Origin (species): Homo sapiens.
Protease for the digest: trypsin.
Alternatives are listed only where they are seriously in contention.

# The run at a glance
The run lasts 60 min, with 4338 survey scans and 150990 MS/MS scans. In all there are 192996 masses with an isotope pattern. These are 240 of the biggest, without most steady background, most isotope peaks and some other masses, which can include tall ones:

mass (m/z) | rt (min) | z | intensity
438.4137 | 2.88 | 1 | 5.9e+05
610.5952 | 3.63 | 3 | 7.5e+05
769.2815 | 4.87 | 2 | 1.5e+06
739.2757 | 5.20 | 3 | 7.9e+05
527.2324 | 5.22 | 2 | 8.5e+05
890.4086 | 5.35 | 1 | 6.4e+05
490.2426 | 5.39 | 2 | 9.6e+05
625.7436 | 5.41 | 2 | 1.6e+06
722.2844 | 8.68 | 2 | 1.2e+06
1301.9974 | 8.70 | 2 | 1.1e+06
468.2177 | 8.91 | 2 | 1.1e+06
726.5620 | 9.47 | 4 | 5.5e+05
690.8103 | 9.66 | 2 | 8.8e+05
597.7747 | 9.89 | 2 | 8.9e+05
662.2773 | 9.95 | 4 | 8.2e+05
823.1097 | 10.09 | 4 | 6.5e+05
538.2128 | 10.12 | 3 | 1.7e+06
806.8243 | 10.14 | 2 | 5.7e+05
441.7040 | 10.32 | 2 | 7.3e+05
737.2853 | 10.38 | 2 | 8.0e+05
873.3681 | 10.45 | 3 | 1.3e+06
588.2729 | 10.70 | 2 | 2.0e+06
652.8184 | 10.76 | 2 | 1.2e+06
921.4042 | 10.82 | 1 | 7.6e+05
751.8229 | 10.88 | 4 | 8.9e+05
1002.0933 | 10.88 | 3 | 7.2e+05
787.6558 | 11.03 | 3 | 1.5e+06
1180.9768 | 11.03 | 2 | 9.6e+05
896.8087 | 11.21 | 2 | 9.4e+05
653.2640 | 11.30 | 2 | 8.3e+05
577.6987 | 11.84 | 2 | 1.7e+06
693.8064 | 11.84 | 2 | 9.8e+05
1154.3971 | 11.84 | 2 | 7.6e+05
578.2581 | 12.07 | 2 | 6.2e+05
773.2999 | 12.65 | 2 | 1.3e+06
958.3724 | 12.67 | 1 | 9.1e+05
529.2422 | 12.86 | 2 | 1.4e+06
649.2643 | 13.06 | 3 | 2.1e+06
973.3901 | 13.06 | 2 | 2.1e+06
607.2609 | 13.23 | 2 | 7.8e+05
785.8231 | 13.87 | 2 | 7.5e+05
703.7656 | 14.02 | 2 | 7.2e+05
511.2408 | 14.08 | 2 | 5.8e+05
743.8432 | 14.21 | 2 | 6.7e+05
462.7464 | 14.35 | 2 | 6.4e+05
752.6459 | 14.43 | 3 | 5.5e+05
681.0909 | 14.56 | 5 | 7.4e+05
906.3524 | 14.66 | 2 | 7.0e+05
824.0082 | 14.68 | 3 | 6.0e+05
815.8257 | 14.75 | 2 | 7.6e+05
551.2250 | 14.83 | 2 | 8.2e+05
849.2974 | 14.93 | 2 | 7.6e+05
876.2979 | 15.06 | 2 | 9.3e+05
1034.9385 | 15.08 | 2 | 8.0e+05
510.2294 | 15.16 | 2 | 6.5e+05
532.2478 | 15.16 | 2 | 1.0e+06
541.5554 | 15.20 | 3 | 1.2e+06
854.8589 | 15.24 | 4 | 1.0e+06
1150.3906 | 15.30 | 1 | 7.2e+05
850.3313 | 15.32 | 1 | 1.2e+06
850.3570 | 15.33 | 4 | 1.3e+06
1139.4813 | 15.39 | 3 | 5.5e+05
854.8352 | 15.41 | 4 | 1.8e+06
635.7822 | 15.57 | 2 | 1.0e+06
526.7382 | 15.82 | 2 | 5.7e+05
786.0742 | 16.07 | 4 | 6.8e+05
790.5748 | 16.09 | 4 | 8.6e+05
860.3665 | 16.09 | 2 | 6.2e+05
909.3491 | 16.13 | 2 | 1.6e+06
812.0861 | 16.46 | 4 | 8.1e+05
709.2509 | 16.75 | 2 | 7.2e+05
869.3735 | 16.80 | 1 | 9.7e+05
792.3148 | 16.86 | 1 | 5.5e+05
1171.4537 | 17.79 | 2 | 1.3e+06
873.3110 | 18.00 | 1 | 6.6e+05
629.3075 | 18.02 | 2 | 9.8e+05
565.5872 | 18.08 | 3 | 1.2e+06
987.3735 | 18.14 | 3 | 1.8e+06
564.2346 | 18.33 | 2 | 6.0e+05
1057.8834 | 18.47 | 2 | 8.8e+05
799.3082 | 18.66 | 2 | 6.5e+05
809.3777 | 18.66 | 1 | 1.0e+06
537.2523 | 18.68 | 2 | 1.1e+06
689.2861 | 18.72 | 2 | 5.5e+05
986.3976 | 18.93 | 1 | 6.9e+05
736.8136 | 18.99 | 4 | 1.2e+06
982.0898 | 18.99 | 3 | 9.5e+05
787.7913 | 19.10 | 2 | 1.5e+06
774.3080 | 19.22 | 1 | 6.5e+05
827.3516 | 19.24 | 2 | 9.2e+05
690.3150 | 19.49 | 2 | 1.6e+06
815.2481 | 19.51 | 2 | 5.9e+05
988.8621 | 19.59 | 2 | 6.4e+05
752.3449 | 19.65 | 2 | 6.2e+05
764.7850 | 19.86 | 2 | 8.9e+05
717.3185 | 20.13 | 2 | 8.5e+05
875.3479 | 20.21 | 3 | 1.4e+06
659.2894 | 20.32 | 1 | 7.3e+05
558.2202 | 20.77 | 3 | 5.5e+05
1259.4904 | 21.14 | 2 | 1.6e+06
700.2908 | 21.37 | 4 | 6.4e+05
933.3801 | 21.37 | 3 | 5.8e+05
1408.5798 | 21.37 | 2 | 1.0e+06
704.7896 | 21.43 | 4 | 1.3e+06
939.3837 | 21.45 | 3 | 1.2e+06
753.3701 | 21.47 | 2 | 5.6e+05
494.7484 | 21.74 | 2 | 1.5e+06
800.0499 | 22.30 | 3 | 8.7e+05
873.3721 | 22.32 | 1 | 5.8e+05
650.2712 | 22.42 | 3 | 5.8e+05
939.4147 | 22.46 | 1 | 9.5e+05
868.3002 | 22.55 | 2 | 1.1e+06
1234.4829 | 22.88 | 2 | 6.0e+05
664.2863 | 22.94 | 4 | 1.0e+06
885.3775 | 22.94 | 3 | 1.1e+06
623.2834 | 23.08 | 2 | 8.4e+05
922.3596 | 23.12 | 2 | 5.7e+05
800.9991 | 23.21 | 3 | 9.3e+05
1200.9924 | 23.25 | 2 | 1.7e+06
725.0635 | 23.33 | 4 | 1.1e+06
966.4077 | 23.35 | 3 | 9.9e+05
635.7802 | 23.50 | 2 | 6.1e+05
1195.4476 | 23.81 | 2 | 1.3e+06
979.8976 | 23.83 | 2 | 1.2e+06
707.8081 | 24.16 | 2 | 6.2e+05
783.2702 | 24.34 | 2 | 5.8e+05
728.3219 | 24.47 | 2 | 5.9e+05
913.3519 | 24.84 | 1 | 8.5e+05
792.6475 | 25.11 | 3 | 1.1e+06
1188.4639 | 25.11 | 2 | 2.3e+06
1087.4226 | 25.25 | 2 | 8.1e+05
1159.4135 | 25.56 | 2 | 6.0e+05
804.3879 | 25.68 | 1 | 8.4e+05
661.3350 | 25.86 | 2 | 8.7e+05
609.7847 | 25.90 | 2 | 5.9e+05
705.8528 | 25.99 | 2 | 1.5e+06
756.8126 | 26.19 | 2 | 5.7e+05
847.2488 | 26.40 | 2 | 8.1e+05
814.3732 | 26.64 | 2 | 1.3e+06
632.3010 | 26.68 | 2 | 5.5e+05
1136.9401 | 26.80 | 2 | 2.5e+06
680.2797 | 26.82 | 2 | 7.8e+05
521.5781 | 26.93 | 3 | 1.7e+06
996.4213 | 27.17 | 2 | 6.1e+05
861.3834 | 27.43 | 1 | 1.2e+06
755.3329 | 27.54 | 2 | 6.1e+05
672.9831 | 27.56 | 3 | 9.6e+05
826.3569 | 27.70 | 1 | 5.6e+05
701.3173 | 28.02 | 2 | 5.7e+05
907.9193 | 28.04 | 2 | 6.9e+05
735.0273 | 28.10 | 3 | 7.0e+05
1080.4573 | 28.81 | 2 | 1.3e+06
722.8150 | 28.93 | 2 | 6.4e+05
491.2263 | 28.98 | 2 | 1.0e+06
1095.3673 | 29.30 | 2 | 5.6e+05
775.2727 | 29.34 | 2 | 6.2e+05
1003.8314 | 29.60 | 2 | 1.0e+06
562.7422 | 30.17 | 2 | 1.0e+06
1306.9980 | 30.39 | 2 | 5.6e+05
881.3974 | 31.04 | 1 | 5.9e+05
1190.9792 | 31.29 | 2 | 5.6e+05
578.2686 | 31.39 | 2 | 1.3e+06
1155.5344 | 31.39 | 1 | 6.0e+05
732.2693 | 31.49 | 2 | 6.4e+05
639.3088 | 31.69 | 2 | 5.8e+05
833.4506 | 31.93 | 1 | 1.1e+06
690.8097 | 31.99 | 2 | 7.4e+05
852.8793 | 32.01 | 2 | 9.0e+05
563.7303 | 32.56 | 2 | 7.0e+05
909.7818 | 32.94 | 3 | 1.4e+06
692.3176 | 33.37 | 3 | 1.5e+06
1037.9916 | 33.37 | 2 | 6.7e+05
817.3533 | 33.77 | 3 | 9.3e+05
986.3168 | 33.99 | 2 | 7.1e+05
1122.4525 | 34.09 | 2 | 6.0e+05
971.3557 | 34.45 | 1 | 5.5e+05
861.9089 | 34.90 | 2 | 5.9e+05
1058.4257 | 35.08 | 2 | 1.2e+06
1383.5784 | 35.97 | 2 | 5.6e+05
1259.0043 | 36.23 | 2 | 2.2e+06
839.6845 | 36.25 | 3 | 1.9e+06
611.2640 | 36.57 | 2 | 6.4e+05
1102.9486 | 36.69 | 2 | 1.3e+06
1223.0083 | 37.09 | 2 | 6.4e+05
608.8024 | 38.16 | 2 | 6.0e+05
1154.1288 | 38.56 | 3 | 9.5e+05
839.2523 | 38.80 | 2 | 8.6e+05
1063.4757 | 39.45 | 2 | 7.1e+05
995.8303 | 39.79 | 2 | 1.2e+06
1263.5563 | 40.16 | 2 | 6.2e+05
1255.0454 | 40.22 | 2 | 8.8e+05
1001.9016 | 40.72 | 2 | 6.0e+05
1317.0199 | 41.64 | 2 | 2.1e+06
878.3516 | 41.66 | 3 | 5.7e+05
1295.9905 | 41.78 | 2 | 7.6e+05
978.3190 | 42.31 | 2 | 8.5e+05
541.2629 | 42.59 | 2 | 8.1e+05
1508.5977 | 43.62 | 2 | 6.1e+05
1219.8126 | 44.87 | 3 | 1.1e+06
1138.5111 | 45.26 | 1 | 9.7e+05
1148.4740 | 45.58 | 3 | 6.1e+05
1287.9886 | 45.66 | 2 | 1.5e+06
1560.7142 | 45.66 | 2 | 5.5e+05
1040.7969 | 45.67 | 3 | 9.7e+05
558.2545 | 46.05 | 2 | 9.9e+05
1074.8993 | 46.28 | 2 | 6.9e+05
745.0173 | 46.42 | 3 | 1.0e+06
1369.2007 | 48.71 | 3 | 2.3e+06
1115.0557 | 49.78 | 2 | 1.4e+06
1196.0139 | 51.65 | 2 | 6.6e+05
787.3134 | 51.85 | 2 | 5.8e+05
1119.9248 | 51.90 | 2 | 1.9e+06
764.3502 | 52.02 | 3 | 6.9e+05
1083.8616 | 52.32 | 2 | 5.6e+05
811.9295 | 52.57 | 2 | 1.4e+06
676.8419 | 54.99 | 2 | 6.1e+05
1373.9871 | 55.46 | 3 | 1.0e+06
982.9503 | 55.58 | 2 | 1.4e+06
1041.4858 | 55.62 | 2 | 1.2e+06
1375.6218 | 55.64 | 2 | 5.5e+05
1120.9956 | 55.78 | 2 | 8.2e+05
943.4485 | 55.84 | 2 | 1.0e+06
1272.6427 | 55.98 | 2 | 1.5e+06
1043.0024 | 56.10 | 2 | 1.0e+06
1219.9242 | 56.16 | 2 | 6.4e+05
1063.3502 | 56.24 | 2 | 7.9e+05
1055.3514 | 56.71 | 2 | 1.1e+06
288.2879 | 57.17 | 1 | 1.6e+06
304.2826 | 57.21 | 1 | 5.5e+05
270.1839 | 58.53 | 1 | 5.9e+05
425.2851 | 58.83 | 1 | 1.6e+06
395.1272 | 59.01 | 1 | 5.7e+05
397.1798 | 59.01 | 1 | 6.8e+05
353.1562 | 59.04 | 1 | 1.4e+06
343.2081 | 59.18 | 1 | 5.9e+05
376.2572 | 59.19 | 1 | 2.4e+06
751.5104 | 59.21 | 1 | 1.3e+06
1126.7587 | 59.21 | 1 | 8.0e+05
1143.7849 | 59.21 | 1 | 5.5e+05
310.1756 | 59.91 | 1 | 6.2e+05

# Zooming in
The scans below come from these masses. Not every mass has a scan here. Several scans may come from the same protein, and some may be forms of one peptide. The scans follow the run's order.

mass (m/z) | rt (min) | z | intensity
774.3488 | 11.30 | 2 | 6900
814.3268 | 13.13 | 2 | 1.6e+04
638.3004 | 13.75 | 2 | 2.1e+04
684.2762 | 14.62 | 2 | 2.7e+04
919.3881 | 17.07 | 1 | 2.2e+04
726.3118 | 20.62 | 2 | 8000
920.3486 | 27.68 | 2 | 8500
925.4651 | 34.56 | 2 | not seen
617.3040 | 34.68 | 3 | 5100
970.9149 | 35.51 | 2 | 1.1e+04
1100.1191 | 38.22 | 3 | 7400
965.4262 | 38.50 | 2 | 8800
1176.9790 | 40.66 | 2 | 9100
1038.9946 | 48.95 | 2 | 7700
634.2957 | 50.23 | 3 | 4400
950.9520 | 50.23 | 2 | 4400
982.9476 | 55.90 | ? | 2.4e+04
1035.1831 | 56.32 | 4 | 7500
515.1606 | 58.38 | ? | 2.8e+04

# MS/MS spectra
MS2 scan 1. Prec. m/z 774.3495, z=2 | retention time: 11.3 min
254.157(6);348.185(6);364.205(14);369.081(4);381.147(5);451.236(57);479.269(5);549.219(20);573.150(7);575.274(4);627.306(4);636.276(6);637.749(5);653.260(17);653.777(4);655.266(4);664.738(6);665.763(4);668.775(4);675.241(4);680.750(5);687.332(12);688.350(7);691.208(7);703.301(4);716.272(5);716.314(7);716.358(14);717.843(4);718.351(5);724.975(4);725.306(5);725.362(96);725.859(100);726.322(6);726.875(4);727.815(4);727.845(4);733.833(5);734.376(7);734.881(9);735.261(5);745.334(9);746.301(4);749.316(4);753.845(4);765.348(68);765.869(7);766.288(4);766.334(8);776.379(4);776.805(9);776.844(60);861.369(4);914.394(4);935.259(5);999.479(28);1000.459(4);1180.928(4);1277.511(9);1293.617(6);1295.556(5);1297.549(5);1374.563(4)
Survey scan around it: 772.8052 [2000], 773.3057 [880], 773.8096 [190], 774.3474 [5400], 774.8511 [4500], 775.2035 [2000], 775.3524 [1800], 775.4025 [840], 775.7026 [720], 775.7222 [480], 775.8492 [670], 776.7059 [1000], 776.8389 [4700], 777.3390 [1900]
Proposed sequence: RPQS(+79.97)PGASPSQAER (high)
Protein: Msx2-interacting protein (SPEN, Q96T58)
Fragment matches:
- b2, 254.157
- b3-H2O, 364.205
- b4-H3PO4, 451.236
- b4, 549.219
- y6, 687.332
- b6, 703.301
- p-H3PO4^2, 725.362
- p-H3PO4^2 M+1, 725.859
- p-H2O^2, 765.348
- b8, 861.369
- y10, 999.479
- y12-NH3, 1277.511
- y13-H3PO4, 1293.617
- y13-NH3, 1374.563

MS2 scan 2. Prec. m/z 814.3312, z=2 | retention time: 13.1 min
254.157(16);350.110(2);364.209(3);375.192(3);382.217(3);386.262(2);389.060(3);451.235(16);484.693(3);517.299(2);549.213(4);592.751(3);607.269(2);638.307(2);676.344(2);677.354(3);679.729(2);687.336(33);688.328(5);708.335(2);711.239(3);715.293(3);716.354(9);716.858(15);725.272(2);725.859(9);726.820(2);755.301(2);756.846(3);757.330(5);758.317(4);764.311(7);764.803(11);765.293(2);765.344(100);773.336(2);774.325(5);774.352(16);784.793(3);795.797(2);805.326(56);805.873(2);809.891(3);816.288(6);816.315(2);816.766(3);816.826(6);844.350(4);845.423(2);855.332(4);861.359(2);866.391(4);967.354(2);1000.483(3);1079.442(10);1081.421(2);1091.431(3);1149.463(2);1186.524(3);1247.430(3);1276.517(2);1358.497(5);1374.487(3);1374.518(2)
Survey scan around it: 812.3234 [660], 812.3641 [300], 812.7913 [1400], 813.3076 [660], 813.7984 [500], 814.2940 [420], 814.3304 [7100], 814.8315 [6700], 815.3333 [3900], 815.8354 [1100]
Relative to scan 1, this peptide measures about 79.96 Da heavier. The peaks in common include that scan's b2, b4 and y6. Shifted by that mass: that scan's y10 to 1079.442.
Proposed sequence: RPQS(+79.97)PGAS(+79.97)PSQAER (high)
Protein: Msx2-interacting protein (SPEN, Q96T58)
Fragment matches:
- b2, 254.157
- b3-H2O, 364.209
- y3, 375.192
- b3, 382.217
- b4-H3PO4, 451.235
- b4, 549.213
- b7-H3PO4, 676.344
- y6, 687.336
- p-H3PO4^2, 765.344
- b7, 774.325
- p-H2O^2, 805.326
- y10, 1079.442
- y12-H3PO4, 1276.517
- y12, 1374.487

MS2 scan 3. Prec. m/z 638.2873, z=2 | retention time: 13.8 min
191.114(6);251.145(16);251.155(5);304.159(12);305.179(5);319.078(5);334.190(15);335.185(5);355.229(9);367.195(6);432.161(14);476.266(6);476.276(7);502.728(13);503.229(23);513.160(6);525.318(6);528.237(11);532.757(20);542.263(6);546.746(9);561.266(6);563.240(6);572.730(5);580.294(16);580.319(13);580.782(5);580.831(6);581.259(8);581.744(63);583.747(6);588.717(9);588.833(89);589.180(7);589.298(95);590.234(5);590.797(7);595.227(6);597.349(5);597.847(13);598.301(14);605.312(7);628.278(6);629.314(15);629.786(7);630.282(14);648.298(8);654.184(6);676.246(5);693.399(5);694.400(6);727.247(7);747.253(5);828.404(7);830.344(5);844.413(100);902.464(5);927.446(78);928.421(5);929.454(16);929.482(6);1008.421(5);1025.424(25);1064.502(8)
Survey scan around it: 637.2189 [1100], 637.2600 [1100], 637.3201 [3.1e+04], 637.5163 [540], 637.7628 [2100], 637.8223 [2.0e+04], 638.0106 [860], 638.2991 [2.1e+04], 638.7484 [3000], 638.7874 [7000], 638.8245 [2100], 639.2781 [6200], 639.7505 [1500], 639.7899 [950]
Proposed sequence: IHT(+79.97)PVSQEER (very high)
Protein: A-kinase anchor protein 9 (AKAP9, Q99996)
Fragment matches:
- b2, 251.145
- y2, 304.159
- internal-HT(+79.97), 319.078
- b3-H3PO4, 334.190
- b3, 432.161
- y9-H3PO4^2, 532.757
- y4, 561.266
- y9^2, 581.744
- p-H3PO4^2, 589.298
- b5, 628.278
- y5-H2O, 630.282
- y5, 648.298
- y7, 844.413
- y8-H3PO4, 927.446
- y8, 1025.424
- y9-H3PO4, 1064.502

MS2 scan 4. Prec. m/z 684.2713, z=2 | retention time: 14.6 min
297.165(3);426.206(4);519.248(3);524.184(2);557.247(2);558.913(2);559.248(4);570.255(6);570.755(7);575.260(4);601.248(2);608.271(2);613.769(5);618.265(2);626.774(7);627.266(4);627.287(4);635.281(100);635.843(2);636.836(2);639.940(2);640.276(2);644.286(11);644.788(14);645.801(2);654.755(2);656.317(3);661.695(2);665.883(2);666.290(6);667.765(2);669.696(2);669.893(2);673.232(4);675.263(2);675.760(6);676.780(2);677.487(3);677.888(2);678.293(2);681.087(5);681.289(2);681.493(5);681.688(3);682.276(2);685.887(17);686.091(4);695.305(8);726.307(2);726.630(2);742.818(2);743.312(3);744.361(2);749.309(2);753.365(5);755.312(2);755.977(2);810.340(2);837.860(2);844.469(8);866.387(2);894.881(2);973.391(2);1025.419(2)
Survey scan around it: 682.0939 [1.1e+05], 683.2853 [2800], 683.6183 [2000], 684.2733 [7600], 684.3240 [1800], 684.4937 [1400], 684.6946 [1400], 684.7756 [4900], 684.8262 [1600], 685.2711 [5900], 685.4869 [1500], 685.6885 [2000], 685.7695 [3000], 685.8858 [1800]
Proposed sequence: RAS(+79.97)YDYNQDR (high)
Protein: Msx2-interacting protein (SPEN, Q96T58)
Fragment matches:
- b3-H3PO4, 297.165
- b5-H3PO4, 575.260
- p-H3PO4^2, 635.281
- b5, 673.232
- p-H2O^2, 675.263
- p-NH3^2, 675.760
- y5-NH3, 678.293
- y5, 695.305
- y6, 810.340
- y7, 973.391

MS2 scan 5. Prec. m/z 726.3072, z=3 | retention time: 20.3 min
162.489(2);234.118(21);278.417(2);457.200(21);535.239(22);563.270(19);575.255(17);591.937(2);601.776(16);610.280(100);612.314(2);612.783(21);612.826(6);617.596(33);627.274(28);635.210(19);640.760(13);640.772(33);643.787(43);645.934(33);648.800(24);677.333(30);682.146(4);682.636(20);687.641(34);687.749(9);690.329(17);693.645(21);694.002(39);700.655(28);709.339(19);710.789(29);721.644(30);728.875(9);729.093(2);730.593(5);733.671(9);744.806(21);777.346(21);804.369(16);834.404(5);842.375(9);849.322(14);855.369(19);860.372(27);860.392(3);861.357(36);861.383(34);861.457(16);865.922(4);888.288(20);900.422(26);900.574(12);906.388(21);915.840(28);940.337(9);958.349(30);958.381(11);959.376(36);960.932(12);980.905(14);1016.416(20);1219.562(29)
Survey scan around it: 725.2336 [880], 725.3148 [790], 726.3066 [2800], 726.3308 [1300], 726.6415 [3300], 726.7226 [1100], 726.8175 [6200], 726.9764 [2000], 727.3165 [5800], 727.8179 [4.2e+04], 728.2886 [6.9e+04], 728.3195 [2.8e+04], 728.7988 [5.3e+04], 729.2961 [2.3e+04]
Proposed sequence: (-17.03)-QSEKPHST(+79.97)PPQSC(+57.02)TSDLSK (low) or (-17.03)-QSEKPHS(+79.97)TPPQSC(+57.02)TSDLSK (very low)
The peaks do not settle the modification site.
Protein: Msx2-interacting protein (SPEN, Q96T58), if the peptide is right
Fragment matches for the first candidate:
- y11-NH3^2, 601.776
- y11^2, 610.280
- b11^2, 640.772
- b6, 690.329
- p-H3PO4^3, 693.645
- b7, 777.346
- b15-H2O^2, 849.322
- b8-H3PO4, 860.392
- y15^2, 861.357
- b16^2, 915.840
- b8, 958.381
- y11, 1219.562

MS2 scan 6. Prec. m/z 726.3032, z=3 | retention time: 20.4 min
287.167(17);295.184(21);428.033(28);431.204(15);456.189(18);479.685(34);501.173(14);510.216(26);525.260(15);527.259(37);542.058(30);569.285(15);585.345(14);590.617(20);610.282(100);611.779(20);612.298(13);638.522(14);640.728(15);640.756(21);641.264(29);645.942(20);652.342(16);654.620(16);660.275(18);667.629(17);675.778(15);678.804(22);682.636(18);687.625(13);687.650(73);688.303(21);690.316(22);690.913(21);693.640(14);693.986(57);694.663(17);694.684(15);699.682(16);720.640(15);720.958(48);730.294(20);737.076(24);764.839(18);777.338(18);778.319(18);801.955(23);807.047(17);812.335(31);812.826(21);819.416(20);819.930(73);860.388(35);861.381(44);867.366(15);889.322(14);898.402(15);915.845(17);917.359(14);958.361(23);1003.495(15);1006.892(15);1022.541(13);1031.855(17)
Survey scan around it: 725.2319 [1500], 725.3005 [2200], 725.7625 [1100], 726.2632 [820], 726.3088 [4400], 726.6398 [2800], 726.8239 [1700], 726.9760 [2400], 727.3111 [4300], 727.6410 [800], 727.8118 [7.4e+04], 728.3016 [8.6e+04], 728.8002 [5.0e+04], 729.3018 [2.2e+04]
Proposed sequence: (-17.03)-QSEKPHSTPPQSC(+57.02)TS(+79.97)DLSK (very low) or (-17.03)-QSEKPHST(+79.97)PPQSC(+57.02)TSDLSK (very low) or (-17.03)-QSEKPHSTPPQSC(+57.02)T(+79.97)SDLSK (very low) or (-17.03)-QSEKPHSTPPQSC(+57.02)TSDLS(+79.97)K (very low)
The peaks do not settle the modification site.
Protein: Msx2-interacting protein (SPEN, Q96T58), if the peptide is right
Fragment matches for the first candidate:
- y11-H2O^2, 641.264
- b6, 690.316
- p-H3PO4^3, 693.640
- p-NH3^3, 720.640
- y6, 730.294
- b7, 777.338
- y14^2, 812.826
- b8-H2O, 860.388
- b8-NH3, 861.381
- b16^2, 915.845
- b18-H2O^2, 1006.892

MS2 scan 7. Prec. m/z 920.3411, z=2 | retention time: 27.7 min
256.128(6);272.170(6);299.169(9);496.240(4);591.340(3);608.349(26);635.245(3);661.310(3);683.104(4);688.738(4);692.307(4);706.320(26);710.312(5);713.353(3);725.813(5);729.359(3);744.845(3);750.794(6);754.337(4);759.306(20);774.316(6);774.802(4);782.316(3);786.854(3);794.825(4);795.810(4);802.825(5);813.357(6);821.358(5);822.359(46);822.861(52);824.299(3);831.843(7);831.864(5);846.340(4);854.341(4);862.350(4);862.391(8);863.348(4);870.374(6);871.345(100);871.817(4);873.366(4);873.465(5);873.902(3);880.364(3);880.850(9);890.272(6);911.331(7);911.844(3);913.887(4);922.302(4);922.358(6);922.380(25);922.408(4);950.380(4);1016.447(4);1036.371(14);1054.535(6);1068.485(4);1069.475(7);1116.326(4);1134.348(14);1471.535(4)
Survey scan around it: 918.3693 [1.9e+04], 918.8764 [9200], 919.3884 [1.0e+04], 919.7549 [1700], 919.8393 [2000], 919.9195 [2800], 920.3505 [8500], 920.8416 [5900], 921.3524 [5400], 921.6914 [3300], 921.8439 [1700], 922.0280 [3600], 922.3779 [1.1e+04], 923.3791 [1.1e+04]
Proposed sequence: HGS(+79.97)FHEDEDPIGS(+79.97)PR (high)
Protein: Msx2-interacting protein (SPEN, Q96T58)
Fragment matches:
- y2, 272.170
- y6-H3PO4, 608.349
- y6, 706.320
- y13-H3PO4^2, 774.316
- y14-H3PO4^2, 802.825
- y7, 821.358
- p-H3PO4^2, 871.345
- b7, 890.272
- p-H2O^2, 911.331
- y8, 950.380
- b9-H3PO4, 1036.371
- b9-H2O, 1116.326
- b9, 1134.348

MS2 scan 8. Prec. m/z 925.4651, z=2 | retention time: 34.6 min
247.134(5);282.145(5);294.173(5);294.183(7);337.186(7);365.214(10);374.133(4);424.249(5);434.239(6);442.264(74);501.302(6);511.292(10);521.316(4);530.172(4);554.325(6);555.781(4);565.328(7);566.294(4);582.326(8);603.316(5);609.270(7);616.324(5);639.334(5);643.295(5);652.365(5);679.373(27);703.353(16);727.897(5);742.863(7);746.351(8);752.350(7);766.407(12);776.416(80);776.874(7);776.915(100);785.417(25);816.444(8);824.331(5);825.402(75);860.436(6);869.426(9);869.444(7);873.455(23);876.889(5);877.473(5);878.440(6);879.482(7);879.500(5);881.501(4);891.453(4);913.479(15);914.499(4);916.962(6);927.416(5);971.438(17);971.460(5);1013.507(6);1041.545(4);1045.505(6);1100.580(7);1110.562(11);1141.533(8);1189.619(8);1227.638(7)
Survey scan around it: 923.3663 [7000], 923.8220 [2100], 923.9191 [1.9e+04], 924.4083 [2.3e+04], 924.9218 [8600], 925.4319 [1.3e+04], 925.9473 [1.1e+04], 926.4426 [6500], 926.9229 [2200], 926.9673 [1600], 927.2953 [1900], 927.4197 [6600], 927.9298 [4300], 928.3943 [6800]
Proposed sequence: LSPPVASGGIPHQS(+79.97)PPTK (very high)
Protein: Msx2-interacting protein (SPEN, Q96T58)
Fragment matches:
- internal-SPP, 282.145
- internal-PPVA, 365.214
- y4-H2O, 424.249
- y4, 442.264
- y5-H3PO4, 511.292
- internal-PHQS(+79.97), 530.172
- b6, 565.328
- y5, 609.270
- y6-H3PO4, 639.334
- y12^2, 643.295
- b7, 652.365
- y14-H3PO4^2, 679.373
- y15-H3PO4^2, 727.897
- b9, 766.407
- y15^2, 776.874
- y16^2, 825.402
- y8-H3PO4, 873.455
- b10, 879.500
- p-NH3^2, 916.962
- y8, 971.438
- y11-H3PO4, 1100.580
- y10, 1141.533

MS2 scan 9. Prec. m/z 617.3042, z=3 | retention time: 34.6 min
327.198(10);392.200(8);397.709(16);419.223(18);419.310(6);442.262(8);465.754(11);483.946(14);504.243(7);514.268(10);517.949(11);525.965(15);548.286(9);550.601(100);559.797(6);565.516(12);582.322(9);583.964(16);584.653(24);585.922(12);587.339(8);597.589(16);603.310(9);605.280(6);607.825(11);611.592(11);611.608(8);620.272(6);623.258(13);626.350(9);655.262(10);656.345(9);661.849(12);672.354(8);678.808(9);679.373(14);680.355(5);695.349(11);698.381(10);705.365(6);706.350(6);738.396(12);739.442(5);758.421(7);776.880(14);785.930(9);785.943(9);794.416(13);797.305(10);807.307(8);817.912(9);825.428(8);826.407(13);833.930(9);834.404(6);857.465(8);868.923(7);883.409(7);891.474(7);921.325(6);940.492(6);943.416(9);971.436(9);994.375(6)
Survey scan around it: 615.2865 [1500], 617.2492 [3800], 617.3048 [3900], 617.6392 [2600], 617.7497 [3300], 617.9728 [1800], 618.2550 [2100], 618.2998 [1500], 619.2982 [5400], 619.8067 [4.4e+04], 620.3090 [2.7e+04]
Proposed sequence: LSPPVAS(+79.97)GGIPHQSPPTK (moderate) or LS(+79.97)PPVASGGIPHQSPPTK (very low)
The peaks do not settle the modification site.
Protein: Msx2-interacting protein (SPEN, Q96T58)
Fragment matches for the first candidate:
- y3-H2O, 327.198
- y7^2, 397.709
- y4, 442.262
- y11^2, 559.797
- p-H3PO4^3, 584.653
- y13^2, 678.808
- y14-H3PO4^2, 679.373
- y15^2, 776.880
- y7, 794.416
- y17^2, 868.923
- y8, 891.474

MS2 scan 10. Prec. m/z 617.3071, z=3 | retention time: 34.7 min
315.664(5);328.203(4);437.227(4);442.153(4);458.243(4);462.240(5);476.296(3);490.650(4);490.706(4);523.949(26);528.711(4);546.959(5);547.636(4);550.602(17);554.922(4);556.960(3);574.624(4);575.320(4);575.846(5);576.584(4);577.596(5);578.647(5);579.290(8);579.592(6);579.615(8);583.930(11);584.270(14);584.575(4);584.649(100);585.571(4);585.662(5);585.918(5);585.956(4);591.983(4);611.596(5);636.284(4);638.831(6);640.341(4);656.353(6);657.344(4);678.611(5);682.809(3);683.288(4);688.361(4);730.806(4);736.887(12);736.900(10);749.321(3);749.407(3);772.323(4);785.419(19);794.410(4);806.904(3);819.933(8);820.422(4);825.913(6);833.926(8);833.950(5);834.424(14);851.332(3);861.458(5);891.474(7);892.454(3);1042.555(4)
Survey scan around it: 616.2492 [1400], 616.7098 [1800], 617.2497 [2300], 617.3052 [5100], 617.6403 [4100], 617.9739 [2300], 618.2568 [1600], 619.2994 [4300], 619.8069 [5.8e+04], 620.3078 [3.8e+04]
Proposed sequence: LS(+79.97)PPVASGGIPHQSPPTK (high)
Protein: Msx2-interacting protein (SPEN, Q96T58)
Fragment matches:
- y8-H2O^2, 437.227
- y16^3, 523.949
- y17^3, 579.615
- p-H3PO4^3, 584.649
- y13^2, 638.831
- y6-NH3, 640.341
- y6, 657.344
- y14^2, 688.361
- y15^2, 736.900
- y16^2, 785.419
- y7, 794.410
- y17-H3PO4^2, 819.933
- y8, 891.474

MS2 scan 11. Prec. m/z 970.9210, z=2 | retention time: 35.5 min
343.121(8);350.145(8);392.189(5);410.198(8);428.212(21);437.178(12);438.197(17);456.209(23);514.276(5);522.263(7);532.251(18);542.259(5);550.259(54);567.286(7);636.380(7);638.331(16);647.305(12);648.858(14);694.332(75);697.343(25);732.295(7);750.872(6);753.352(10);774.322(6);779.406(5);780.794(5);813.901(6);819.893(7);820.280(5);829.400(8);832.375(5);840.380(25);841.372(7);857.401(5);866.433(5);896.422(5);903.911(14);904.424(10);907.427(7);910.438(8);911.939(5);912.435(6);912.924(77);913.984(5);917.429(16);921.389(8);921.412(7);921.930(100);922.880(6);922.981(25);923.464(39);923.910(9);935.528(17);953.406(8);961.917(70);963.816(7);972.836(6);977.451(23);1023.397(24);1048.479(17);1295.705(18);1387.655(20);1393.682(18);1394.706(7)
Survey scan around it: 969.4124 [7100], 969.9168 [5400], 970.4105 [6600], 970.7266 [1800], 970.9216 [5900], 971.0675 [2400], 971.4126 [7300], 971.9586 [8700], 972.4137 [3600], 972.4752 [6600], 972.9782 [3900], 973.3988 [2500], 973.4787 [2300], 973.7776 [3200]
Proposed sequence: EGSS(+79.97)IPELAHSDAYQTR (moderate) or EGS(+79.97)SIPELAHSDAYQTR (very low)
The peaks do not settle the modification site.
Protein: A-kinase anchor protein 9 (AKAP9, Q99996)
Fragment matches for the first candidate:
- b4-H3PO4, 343.121
- b5-H3PO4, 456.209
- y4-NH3, 550.259
- y4, 567.286
- y5, 638.331
- y12^2, 694.332
- y13^2, 750.872
- y6, 753.352
- y7, 840.380
- y16-H3PO4^2, 857.401
- b9-H3PO4, 866.433
- p-H3PO4^2, 921.930
- p-H2O^2, 961.917
- y8, 977.451
- y9, 1048.479
- y12, 1387.655

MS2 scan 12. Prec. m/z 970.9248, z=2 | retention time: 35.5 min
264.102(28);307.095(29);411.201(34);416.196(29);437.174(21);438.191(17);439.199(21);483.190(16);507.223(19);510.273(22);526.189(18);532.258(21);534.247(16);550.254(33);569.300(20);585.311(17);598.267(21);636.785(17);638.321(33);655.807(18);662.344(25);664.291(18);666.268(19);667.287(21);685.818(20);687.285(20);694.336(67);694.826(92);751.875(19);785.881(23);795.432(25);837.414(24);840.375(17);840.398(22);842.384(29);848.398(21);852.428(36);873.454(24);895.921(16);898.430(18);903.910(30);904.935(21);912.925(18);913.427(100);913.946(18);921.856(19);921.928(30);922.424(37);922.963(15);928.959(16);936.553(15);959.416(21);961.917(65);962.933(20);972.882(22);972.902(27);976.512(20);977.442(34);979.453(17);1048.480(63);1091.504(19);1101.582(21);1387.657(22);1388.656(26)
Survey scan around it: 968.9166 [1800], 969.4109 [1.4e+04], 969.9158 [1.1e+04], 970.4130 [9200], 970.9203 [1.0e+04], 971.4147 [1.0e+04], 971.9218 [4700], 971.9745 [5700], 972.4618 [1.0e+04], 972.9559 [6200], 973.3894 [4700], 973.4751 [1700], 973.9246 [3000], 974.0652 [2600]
Proposed sequence: EGS(+79.97)SIPELAHSDAYQTR (low) or EGSS(+79.97)IPELAHSDAYQTR (low)
The peaks do not settle the modification site.
Protein: A-kinase anchor protein 9 (AKAP9, Q99996)
Fragment matches for the first candidate:
- y4-NH3, 550.254
- y5, 638.321
- y12-NH3^2, 685.818
- y12^2, 694.336
- y14-NH3^2, 785.881
- y7, 840.375
- p-H3PO4^2, 921.928
- p-H3PO4^2 M+1, 922.424
- y8-H2O, 959.416
- p-H2O^2, 961.917
- y8, 977.442
- y9, 1048.480
- y12, 1387.657
- y12 M+1, 1388.656

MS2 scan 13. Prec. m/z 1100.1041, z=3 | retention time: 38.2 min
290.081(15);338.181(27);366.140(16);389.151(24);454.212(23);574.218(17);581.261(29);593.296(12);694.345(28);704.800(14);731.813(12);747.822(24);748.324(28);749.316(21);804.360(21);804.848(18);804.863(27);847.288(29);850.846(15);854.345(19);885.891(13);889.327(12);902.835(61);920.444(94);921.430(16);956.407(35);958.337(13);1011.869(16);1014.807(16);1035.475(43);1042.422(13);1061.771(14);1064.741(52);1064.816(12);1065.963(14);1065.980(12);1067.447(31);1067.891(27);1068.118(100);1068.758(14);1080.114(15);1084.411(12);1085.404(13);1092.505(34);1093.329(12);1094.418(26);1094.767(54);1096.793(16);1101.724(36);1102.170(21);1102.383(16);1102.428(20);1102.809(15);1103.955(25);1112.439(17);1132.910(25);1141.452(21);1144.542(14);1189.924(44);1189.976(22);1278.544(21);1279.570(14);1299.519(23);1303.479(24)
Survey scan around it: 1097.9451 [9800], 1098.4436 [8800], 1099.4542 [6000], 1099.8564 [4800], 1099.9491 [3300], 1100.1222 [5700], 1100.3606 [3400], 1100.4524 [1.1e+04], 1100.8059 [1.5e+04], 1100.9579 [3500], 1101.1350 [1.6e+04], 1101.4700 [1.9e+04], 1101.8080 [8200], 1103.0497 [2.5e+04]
Proposed sequence: C(+57.02)EVNAEDKENSGDY(+79.97)ISENEDPELQDYR (low) or C(+57.02)EVNAEDKENS(+79.97)GDYISENEDPELQDYR (very low) or C(+57.02)EVNAEDKENSGDYIS(+79.97)ENEDPELQDYR (very low)
The peaks do not settle the modification site.
Protein: A-kinase anchor protein 9 (AKAP9, Q99996)
Fragment matches for the first candidate:
- b2, 290.081
- y2, 338.181
- b3, 389.151
- b5, 574.218
- y4, 581.261
- y5, 694.345
- y12^2, 747.822
- y12^2 M+1, 748.324
- y13^2, 804.360
- y13^2 M+1, 804.863
- b15^2, 902.835
- y7, 920.444
- y8, 1035.475
- p-H3PO4^3, 1067.447
- b18^2, 1067.891
- p-NH3^3, 1094.418
- y18^2, 1112.439
- b20^2, 1189.924
- y10, 1278.544

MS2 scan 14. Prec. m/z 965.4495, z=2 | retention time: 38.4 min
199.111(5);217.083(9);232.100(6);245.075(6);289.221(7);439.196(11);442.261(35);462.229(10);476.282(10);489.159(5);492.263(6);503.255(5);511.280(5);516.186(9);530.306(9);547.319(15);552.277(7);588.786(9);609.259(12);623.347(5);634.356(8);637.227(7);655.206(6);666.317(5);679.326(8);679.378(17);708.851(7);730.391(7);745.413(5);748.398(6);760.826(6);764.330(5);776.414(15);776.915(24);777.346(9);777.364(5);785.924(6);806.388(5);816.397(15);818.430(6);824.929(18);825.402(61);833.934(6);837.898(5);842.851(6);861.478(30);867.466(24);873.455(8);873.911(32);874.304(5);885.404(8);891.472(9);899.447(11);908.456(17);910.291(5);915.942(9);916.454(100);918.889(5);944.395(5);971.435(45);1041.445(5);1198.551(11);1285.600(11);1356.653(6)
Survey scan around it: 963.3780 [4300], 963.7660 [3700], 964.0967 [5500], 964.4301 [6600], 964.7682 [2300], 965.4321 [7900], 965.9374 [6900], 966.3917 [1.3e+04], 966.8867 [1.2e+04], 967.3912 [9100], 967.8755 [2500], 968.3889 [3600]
Compared with scan 8, this peptide measures about 79.97 Da heavier. Shared peaks include scan 8's y4, y5, y8 and y16^2.
Proposed sequence: LS(+79.97)PPVASGGIPHQS(+79.97)PPTK (high)
Protein: Msx2-interacting protein (SPEN, Q96T58)
Fragment matches:
- y4, 442.261
- b5-H3PO4, 476.282
- y5-H3PO4, 511.280
- b6-H3PO4, 547.319
- y5, 609.259
- b7-H3PO4, 634.356
- y14-H3PO4^2, 679.378
- b9-H3PO4, 748.398
- y7-H3PO4, 776.414
- y16-H2O^2, 816.397
- y16^2, 825.402
- b10-H3PO4, 861.478
- y8-H3PO4, 873.455
- p-H3PO4^2, 916.454
- y8, 971.435
- y11, 1198.551
- y12, 1285.600
- y13, 1356.653

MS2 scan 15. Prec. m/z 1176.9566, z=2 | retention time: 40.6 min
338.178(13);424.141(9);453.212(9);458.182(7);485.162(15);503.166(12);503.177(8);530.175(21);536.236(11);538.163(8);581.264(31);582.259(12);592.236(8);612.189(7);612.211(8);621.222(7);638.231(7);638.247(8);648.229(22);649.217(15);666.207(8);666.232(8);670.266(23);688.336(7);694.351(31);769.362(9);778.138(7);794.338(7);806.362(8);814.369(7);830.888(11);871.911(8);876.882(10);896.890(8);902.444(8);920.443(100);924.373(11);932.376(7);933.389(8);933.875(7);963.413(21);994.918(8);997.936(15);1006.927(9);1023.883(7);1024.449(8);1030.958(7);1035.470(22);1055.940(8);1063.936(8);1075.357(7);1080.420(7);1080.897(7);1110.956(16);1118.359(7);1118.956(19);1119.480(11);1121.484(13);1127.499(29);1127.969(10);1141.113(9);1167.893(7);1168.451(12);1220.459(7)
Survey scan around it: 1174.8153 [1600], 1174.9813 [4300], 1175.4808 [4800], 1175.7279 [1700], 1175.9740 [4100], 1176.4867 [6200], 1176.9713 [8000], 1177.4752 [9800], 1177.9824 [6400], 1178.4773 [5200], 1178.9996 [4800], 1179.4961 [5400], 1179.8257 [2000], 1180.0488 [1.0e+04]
Proposed sequence: ENSGDYIS(+79.97)ENEDPELQDYR (very high)
Protein: A-kinase anchor protein 9 (AKAP9, Q99996)
Fragment matches:
- y2, 338.178
- y3, 453.212
- b5-H2O, 485.162
- b5, 503.177
- y4, 581.264
- b6-H2O, 648.229
- b6-NH3, 649.217
- b6, 666.232
- y5, 694.351
- y6-NH3, 806.362
- y14-H3PO4^2, 876.882
- y7-H2O, 902.444
- y7, 920.443
- y8, 1035.470
- b9, 1075.357
- p-H3PO4^2, 1127.969
- p-NH3^2, 1168.451
- b11-H3PO4, 1220.459

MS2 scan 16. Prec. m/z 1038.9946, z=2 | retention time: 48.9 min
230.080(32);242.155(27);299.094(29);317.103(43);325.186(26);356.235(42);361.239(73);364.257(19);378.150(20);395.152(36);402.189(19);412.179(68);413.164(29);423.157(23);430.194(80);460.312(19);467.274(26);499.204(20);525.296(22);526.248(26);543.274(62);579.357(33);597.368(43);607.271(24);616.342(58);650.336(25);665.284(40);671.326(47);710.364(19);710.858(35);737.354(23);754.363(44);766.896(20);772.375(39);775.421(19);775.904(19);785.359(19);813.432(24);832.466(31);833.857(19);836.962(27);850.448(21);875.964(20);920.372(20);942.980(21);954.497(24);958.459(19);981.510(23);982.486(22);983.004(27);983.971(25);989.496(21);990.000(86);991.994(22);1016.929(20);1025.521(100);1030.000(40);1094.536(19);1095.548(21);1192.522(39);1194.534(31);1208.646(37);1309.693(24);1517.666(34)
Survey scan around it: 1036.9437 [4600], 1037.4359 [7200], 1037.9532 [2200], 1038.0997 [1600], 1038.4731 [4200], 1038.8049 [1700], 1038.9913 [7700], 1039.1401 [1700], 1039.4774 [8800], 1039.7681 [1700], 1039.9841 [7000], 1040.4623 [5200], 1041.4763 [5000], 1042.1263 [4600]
Proposed sequence: NDSLLQTLS(+79.97)PDSEHVTLK (very high)
Protein: A-kinase anchor protein 9 (AKAP9, Q99996)
Fragment matches:
- b2, 230.080
- b3-H2O, 299.094
- b3, 317.103
- y3, 361.239
- b4-H2O, 412.179
- b4-NH3, 413.164
- b4, 430.194
- y4, 460.312
- b5-NH3, 526.248
- b5, 543.274
- y5-H2O, 579.357
- y5, 597.368
- internal-PDSEHV, 665.284
- b6, 671.326
- b7-H2O, 754.363
- b7, 772.375
- y14-H3PO4^2, 775.421
- y7, 813.432
- b9-H3PO4, 954.497
- p-H3PO4^2, 990.000
- y9, 1025.521
- p-H2O^2, 1030.000
- y10-H3PO4, 1094.536
- y10-H3PO4 M+1, 1095.548
- y10, 1192.522
- y13-NH3, 1517.666

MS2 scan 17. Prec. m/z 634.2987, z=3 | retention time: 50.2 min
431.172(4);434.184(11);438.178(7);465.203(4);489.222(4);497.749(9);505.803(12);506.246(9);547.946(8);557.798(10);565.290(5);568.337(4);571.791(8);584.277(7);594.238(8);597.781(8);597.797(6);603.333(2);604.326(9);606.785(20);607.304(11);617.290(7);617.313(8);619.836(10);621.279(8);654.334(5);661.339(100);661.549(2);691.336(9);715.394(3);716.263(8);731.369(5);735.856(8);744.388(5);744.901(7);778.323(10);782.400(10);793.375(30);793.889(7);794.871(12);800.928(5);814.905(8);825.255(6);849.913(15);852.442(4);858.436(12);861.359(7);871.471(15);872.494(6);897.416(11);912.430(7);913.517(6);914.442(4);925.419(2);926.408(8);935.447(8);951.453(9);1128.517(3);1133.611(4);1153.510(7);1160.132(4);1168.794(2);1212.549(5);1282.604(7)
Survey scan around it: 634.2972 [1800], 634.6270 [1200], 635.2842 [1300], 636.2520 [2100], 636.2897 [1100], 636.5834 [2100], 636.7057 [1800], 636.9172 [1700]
Proposed sequence: SDLDYIRS(+79.97)PLPFQNR (very high)
Protein: A-kinase anchor protein 9 (AKAP9, Q99996)
Fragment matches:
- b4, 431.172
- b10-H3PO4^2, 571.791
- b5, 594.238
- y9^2, 597.797
- y10^2, 654.334
- y5, 661.339
- y11^2, 735.856
- y12-H3PO4^2, 744.388
- y12^2, 793.375
- y13-H3PO4^2, 800.928
- b14-H3PO4^2, 814.905
- y13^2, 849.913
- y14-H3PO4^2, 858.436
- y7, 871.471

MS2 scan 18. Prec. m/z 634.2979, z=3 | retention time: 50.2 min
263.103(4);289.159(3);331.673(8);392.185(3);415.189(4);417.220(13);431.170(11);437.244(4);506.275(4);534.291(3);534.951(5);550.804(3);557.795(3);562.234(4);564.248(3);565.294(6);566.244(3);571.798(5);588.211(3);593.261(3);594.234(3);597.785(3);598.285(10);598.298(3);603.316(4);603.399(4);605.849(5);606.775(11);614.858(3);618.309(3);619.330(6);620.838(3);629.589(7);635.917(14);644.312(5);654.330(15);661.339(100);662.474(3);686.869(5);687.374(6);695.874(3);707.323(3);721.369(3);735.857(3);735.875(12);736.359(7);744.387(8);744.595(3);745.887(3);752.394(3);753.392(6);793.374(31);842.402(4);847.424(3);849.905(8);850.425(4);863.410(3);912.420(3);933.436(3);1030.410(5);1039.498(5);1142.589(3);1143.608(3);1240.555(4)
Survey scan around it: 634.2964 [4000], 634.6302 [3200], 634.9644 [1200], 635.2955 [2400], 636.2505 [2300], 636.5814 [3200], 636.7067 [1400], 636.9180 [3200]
Same precursor as scan 17 and at about the same time. The peaks in common include that scan's b4, b5, y5, y9^2, y10^2, y12^2 and y13^2.
Proposed sequence: SDLDYIRS(+79.97)PLPFQNR (very high)
Protein: A-kinase anchor protein 9 (AKAP9, Q99996)
Fragment matches:
- y2, 289.159
- y3, 417.220
- b4, 431.170
- b9^2, 564.248
- a5, 566.244
- b10-H3PO4^2, 571.798
- b5, 594.234
- y9^2, 597.785
- y5-NH3, 644.312
- y10^2, 654.330
- y5, 661.339
- y11-H3PO4^2, 686.869
- y11-H3PO4^2 M+1, 687.374
- b6, 707.323
- y11^2, 735.875
- y12-H3PO4^2, 744.387
- y12^2, 793.374
- y13^2, 849.905
- b7, 863.410
- b8, 1030.410
- b10-H3PO4, 1142.589
- b10, 1240.555

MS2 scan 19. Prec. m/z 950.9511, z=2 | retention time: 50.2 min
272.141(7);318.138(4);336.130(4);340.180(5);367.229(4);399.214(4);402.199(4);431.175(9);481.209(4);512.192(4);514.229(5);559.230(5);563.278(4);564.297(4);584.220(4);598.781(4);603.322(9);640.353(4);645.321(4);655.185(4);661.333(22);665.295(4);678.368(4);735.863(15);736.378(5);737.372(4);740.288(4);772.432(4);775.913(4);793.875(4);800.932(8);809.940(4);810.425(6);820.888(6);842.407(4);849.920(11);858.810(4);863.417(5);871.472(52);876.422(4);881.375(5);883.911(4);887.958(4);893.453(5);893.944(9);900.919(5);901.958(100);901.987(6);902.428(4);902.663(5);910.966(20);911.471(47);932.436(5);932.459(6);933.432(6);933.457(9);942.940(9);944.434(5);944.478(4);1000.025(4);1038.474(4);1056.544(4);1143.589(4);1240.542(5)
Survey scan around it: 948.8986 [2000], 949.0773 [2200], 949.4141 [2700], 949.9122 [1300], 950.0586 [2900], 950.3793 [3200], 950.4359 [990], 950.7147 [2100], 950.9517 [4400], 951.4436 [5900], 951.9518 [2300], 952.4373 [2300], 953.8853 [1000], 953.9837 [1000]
Same neutral mass as scan 17, in a different charge state and at about the same time. Shared peaks include scan 17's b4, y5, y7, y11^2 and y13^2.
Proposed sequence: SDLDYIRS(+79.97)PLPFQNR (high)
Protein: A-kinase anchor protein 9 (AKAP9, Q99996)
Fragment matches:
- b4, 431.175
- y4, 564.297
- y10-H2O^2, 645.321
- y5, 661.333
- y11^2, 735.863
- y13-H3PO4^2, 800.932
- y13^2, 849.920
- b7, 863.417
- y7, 871.472
- p-H3PO4^2, 901.958
- b8-H3PO4, 932.436
- y8, 1038.474
- b10, 1240.542

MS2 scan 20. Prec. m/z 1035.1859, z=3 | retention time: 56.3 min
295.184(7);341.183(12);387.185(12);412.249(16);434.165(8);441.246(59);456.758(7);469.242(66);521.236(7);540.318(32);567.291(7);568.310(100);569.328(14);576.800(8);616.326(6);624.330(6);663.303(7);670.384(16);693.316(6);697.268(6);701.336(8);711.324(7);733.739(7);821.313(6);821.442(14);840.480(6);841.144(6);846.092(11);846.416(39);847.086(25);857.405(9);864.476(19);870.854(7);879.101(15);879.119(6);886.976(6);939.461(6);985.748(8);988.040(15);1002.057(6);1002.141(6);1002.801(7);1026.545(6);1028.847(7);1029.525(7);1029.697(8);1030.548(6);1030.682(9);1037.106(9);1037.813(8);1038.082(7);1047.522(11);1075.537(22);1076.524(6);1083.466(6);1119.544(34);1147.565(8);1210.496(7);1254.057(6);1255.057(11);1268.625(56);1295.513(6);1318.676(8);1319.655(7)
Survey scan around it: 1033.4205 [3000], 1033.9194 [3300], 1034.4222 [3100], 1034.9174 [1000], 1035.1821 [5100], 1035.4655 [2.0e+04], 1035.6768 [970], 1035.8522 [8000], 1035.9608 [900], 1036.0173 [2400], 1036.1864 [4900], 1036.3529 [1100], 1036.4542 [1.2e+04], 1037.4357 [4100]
Proposed sequence: (-17.03)-QPLFVPTTSGPST(+79.97)PPGLVLPHTEFQPAPK (very low) or (-17.03)-QPLFVPTTSGPS(+79.97)TPPGLVLPHTEFQPAPK (very low)
The peaks do not settle the modification site.
Protein: Msx2-interacting protein (SPEN, Q96T58), if the peptide is right
Fragment matches for the first candidate:
- internal-PTTS, 387.185
- y4, 412.249
- a4, 441.246
- b4, 469.242
- y5, 540.318
- y10-H2O^2, 567.291
- b5, 568.310
- y11-NH3^2, 624.330
- y16^2, 864.476
- y20-H3PO4^2, 1026.545
- p-NH3^3, 1029.525
- y20^2, 1075.537
- y24^2, 1268.625

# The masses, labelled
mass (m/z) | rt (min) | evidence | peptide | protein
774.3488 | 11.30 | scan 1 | RPQS(+79.97)PGASPSQAER | SPEN
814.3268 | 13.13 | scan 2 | RPQS(+79.97)PGAS(+79.97)PSQAER | SPEN
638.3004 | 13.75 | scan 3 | IHT(+79.97)PVSQEER | AKAP9
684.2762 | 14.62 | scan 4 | RAS(+79.97)YDYNQDR | SPEN
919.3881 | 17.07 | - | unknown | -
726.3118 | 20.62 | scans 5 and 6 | (-17.03)-QSEKPHST(+79.97)PPQSC(+57.02)TSDLSK (uncertain) | SPEN, if the peptide is right
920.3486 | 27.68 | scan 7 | HGS(+79.97)FHEDEDPIGS(+79.97)PR | SPEN
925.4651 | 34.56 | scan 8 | LSPPVASGGIPHQS(+79.97)PPTK | SPEN
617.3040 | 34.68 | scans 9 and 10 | LS(+79.97)PPVASGGIPHQSPPTK | SPEN
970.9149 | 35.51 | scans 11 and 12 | EGSS(+79.97)IPELAHSDAYQTR (site uncertain) | AKAP9
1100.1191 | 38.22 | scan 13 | C(+57.02)EVNAEDKENSGDY(+79.97)ISENEDPELQDYR (site uncertain) | AKAP9
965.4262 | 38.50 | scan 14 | LS(+79.97)PPVASGGIPHQS(+79.97)PPTK | SPEN
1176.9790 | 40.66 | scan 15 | ENSGDYIS(+79.97)ENEDPELQDYR | AKAP9
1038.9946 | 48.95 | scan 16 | NDSLLQTLS(+79.97)PDSEHVTLK | AKAP9
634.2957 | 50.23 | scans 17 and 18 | SDLDYIRS(+79.97)PLPFQNR | AKAP9
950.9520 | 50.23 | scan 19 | SDLDYIRS(+79.97)PLPFQNR | AKAP9
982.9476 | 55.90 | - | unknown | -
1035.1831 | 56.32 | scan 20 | (-17.03)-QPLFVPTTSGPST(+79.97)PPGLVLPHTEFQPAPK (only a guess) | SPEN, if the peptide is right
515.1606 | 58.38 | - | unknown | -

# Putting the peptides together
- Scans 1, 2, 4, 7, 8, 9, 10 and 14: 4 peptides of Msx2-interacting protein (SPEN, Q96T58). These scans cover residues 621-630, 733-746, 1266-1280 and 2480-2497 of its 3664 residues. Scans 5, 6 and 20 may belong here too.
- Scans 3, 11, 12, 13, 15, 16, 17, 18 and 19: 6 peptides of A-kinase anchor protein 9 (AKAP9, Q99996). These scans cover residues 793-802, 1220-1246, 2882-2898, 3682-3699 and 3835-3849 of its 3907 residues.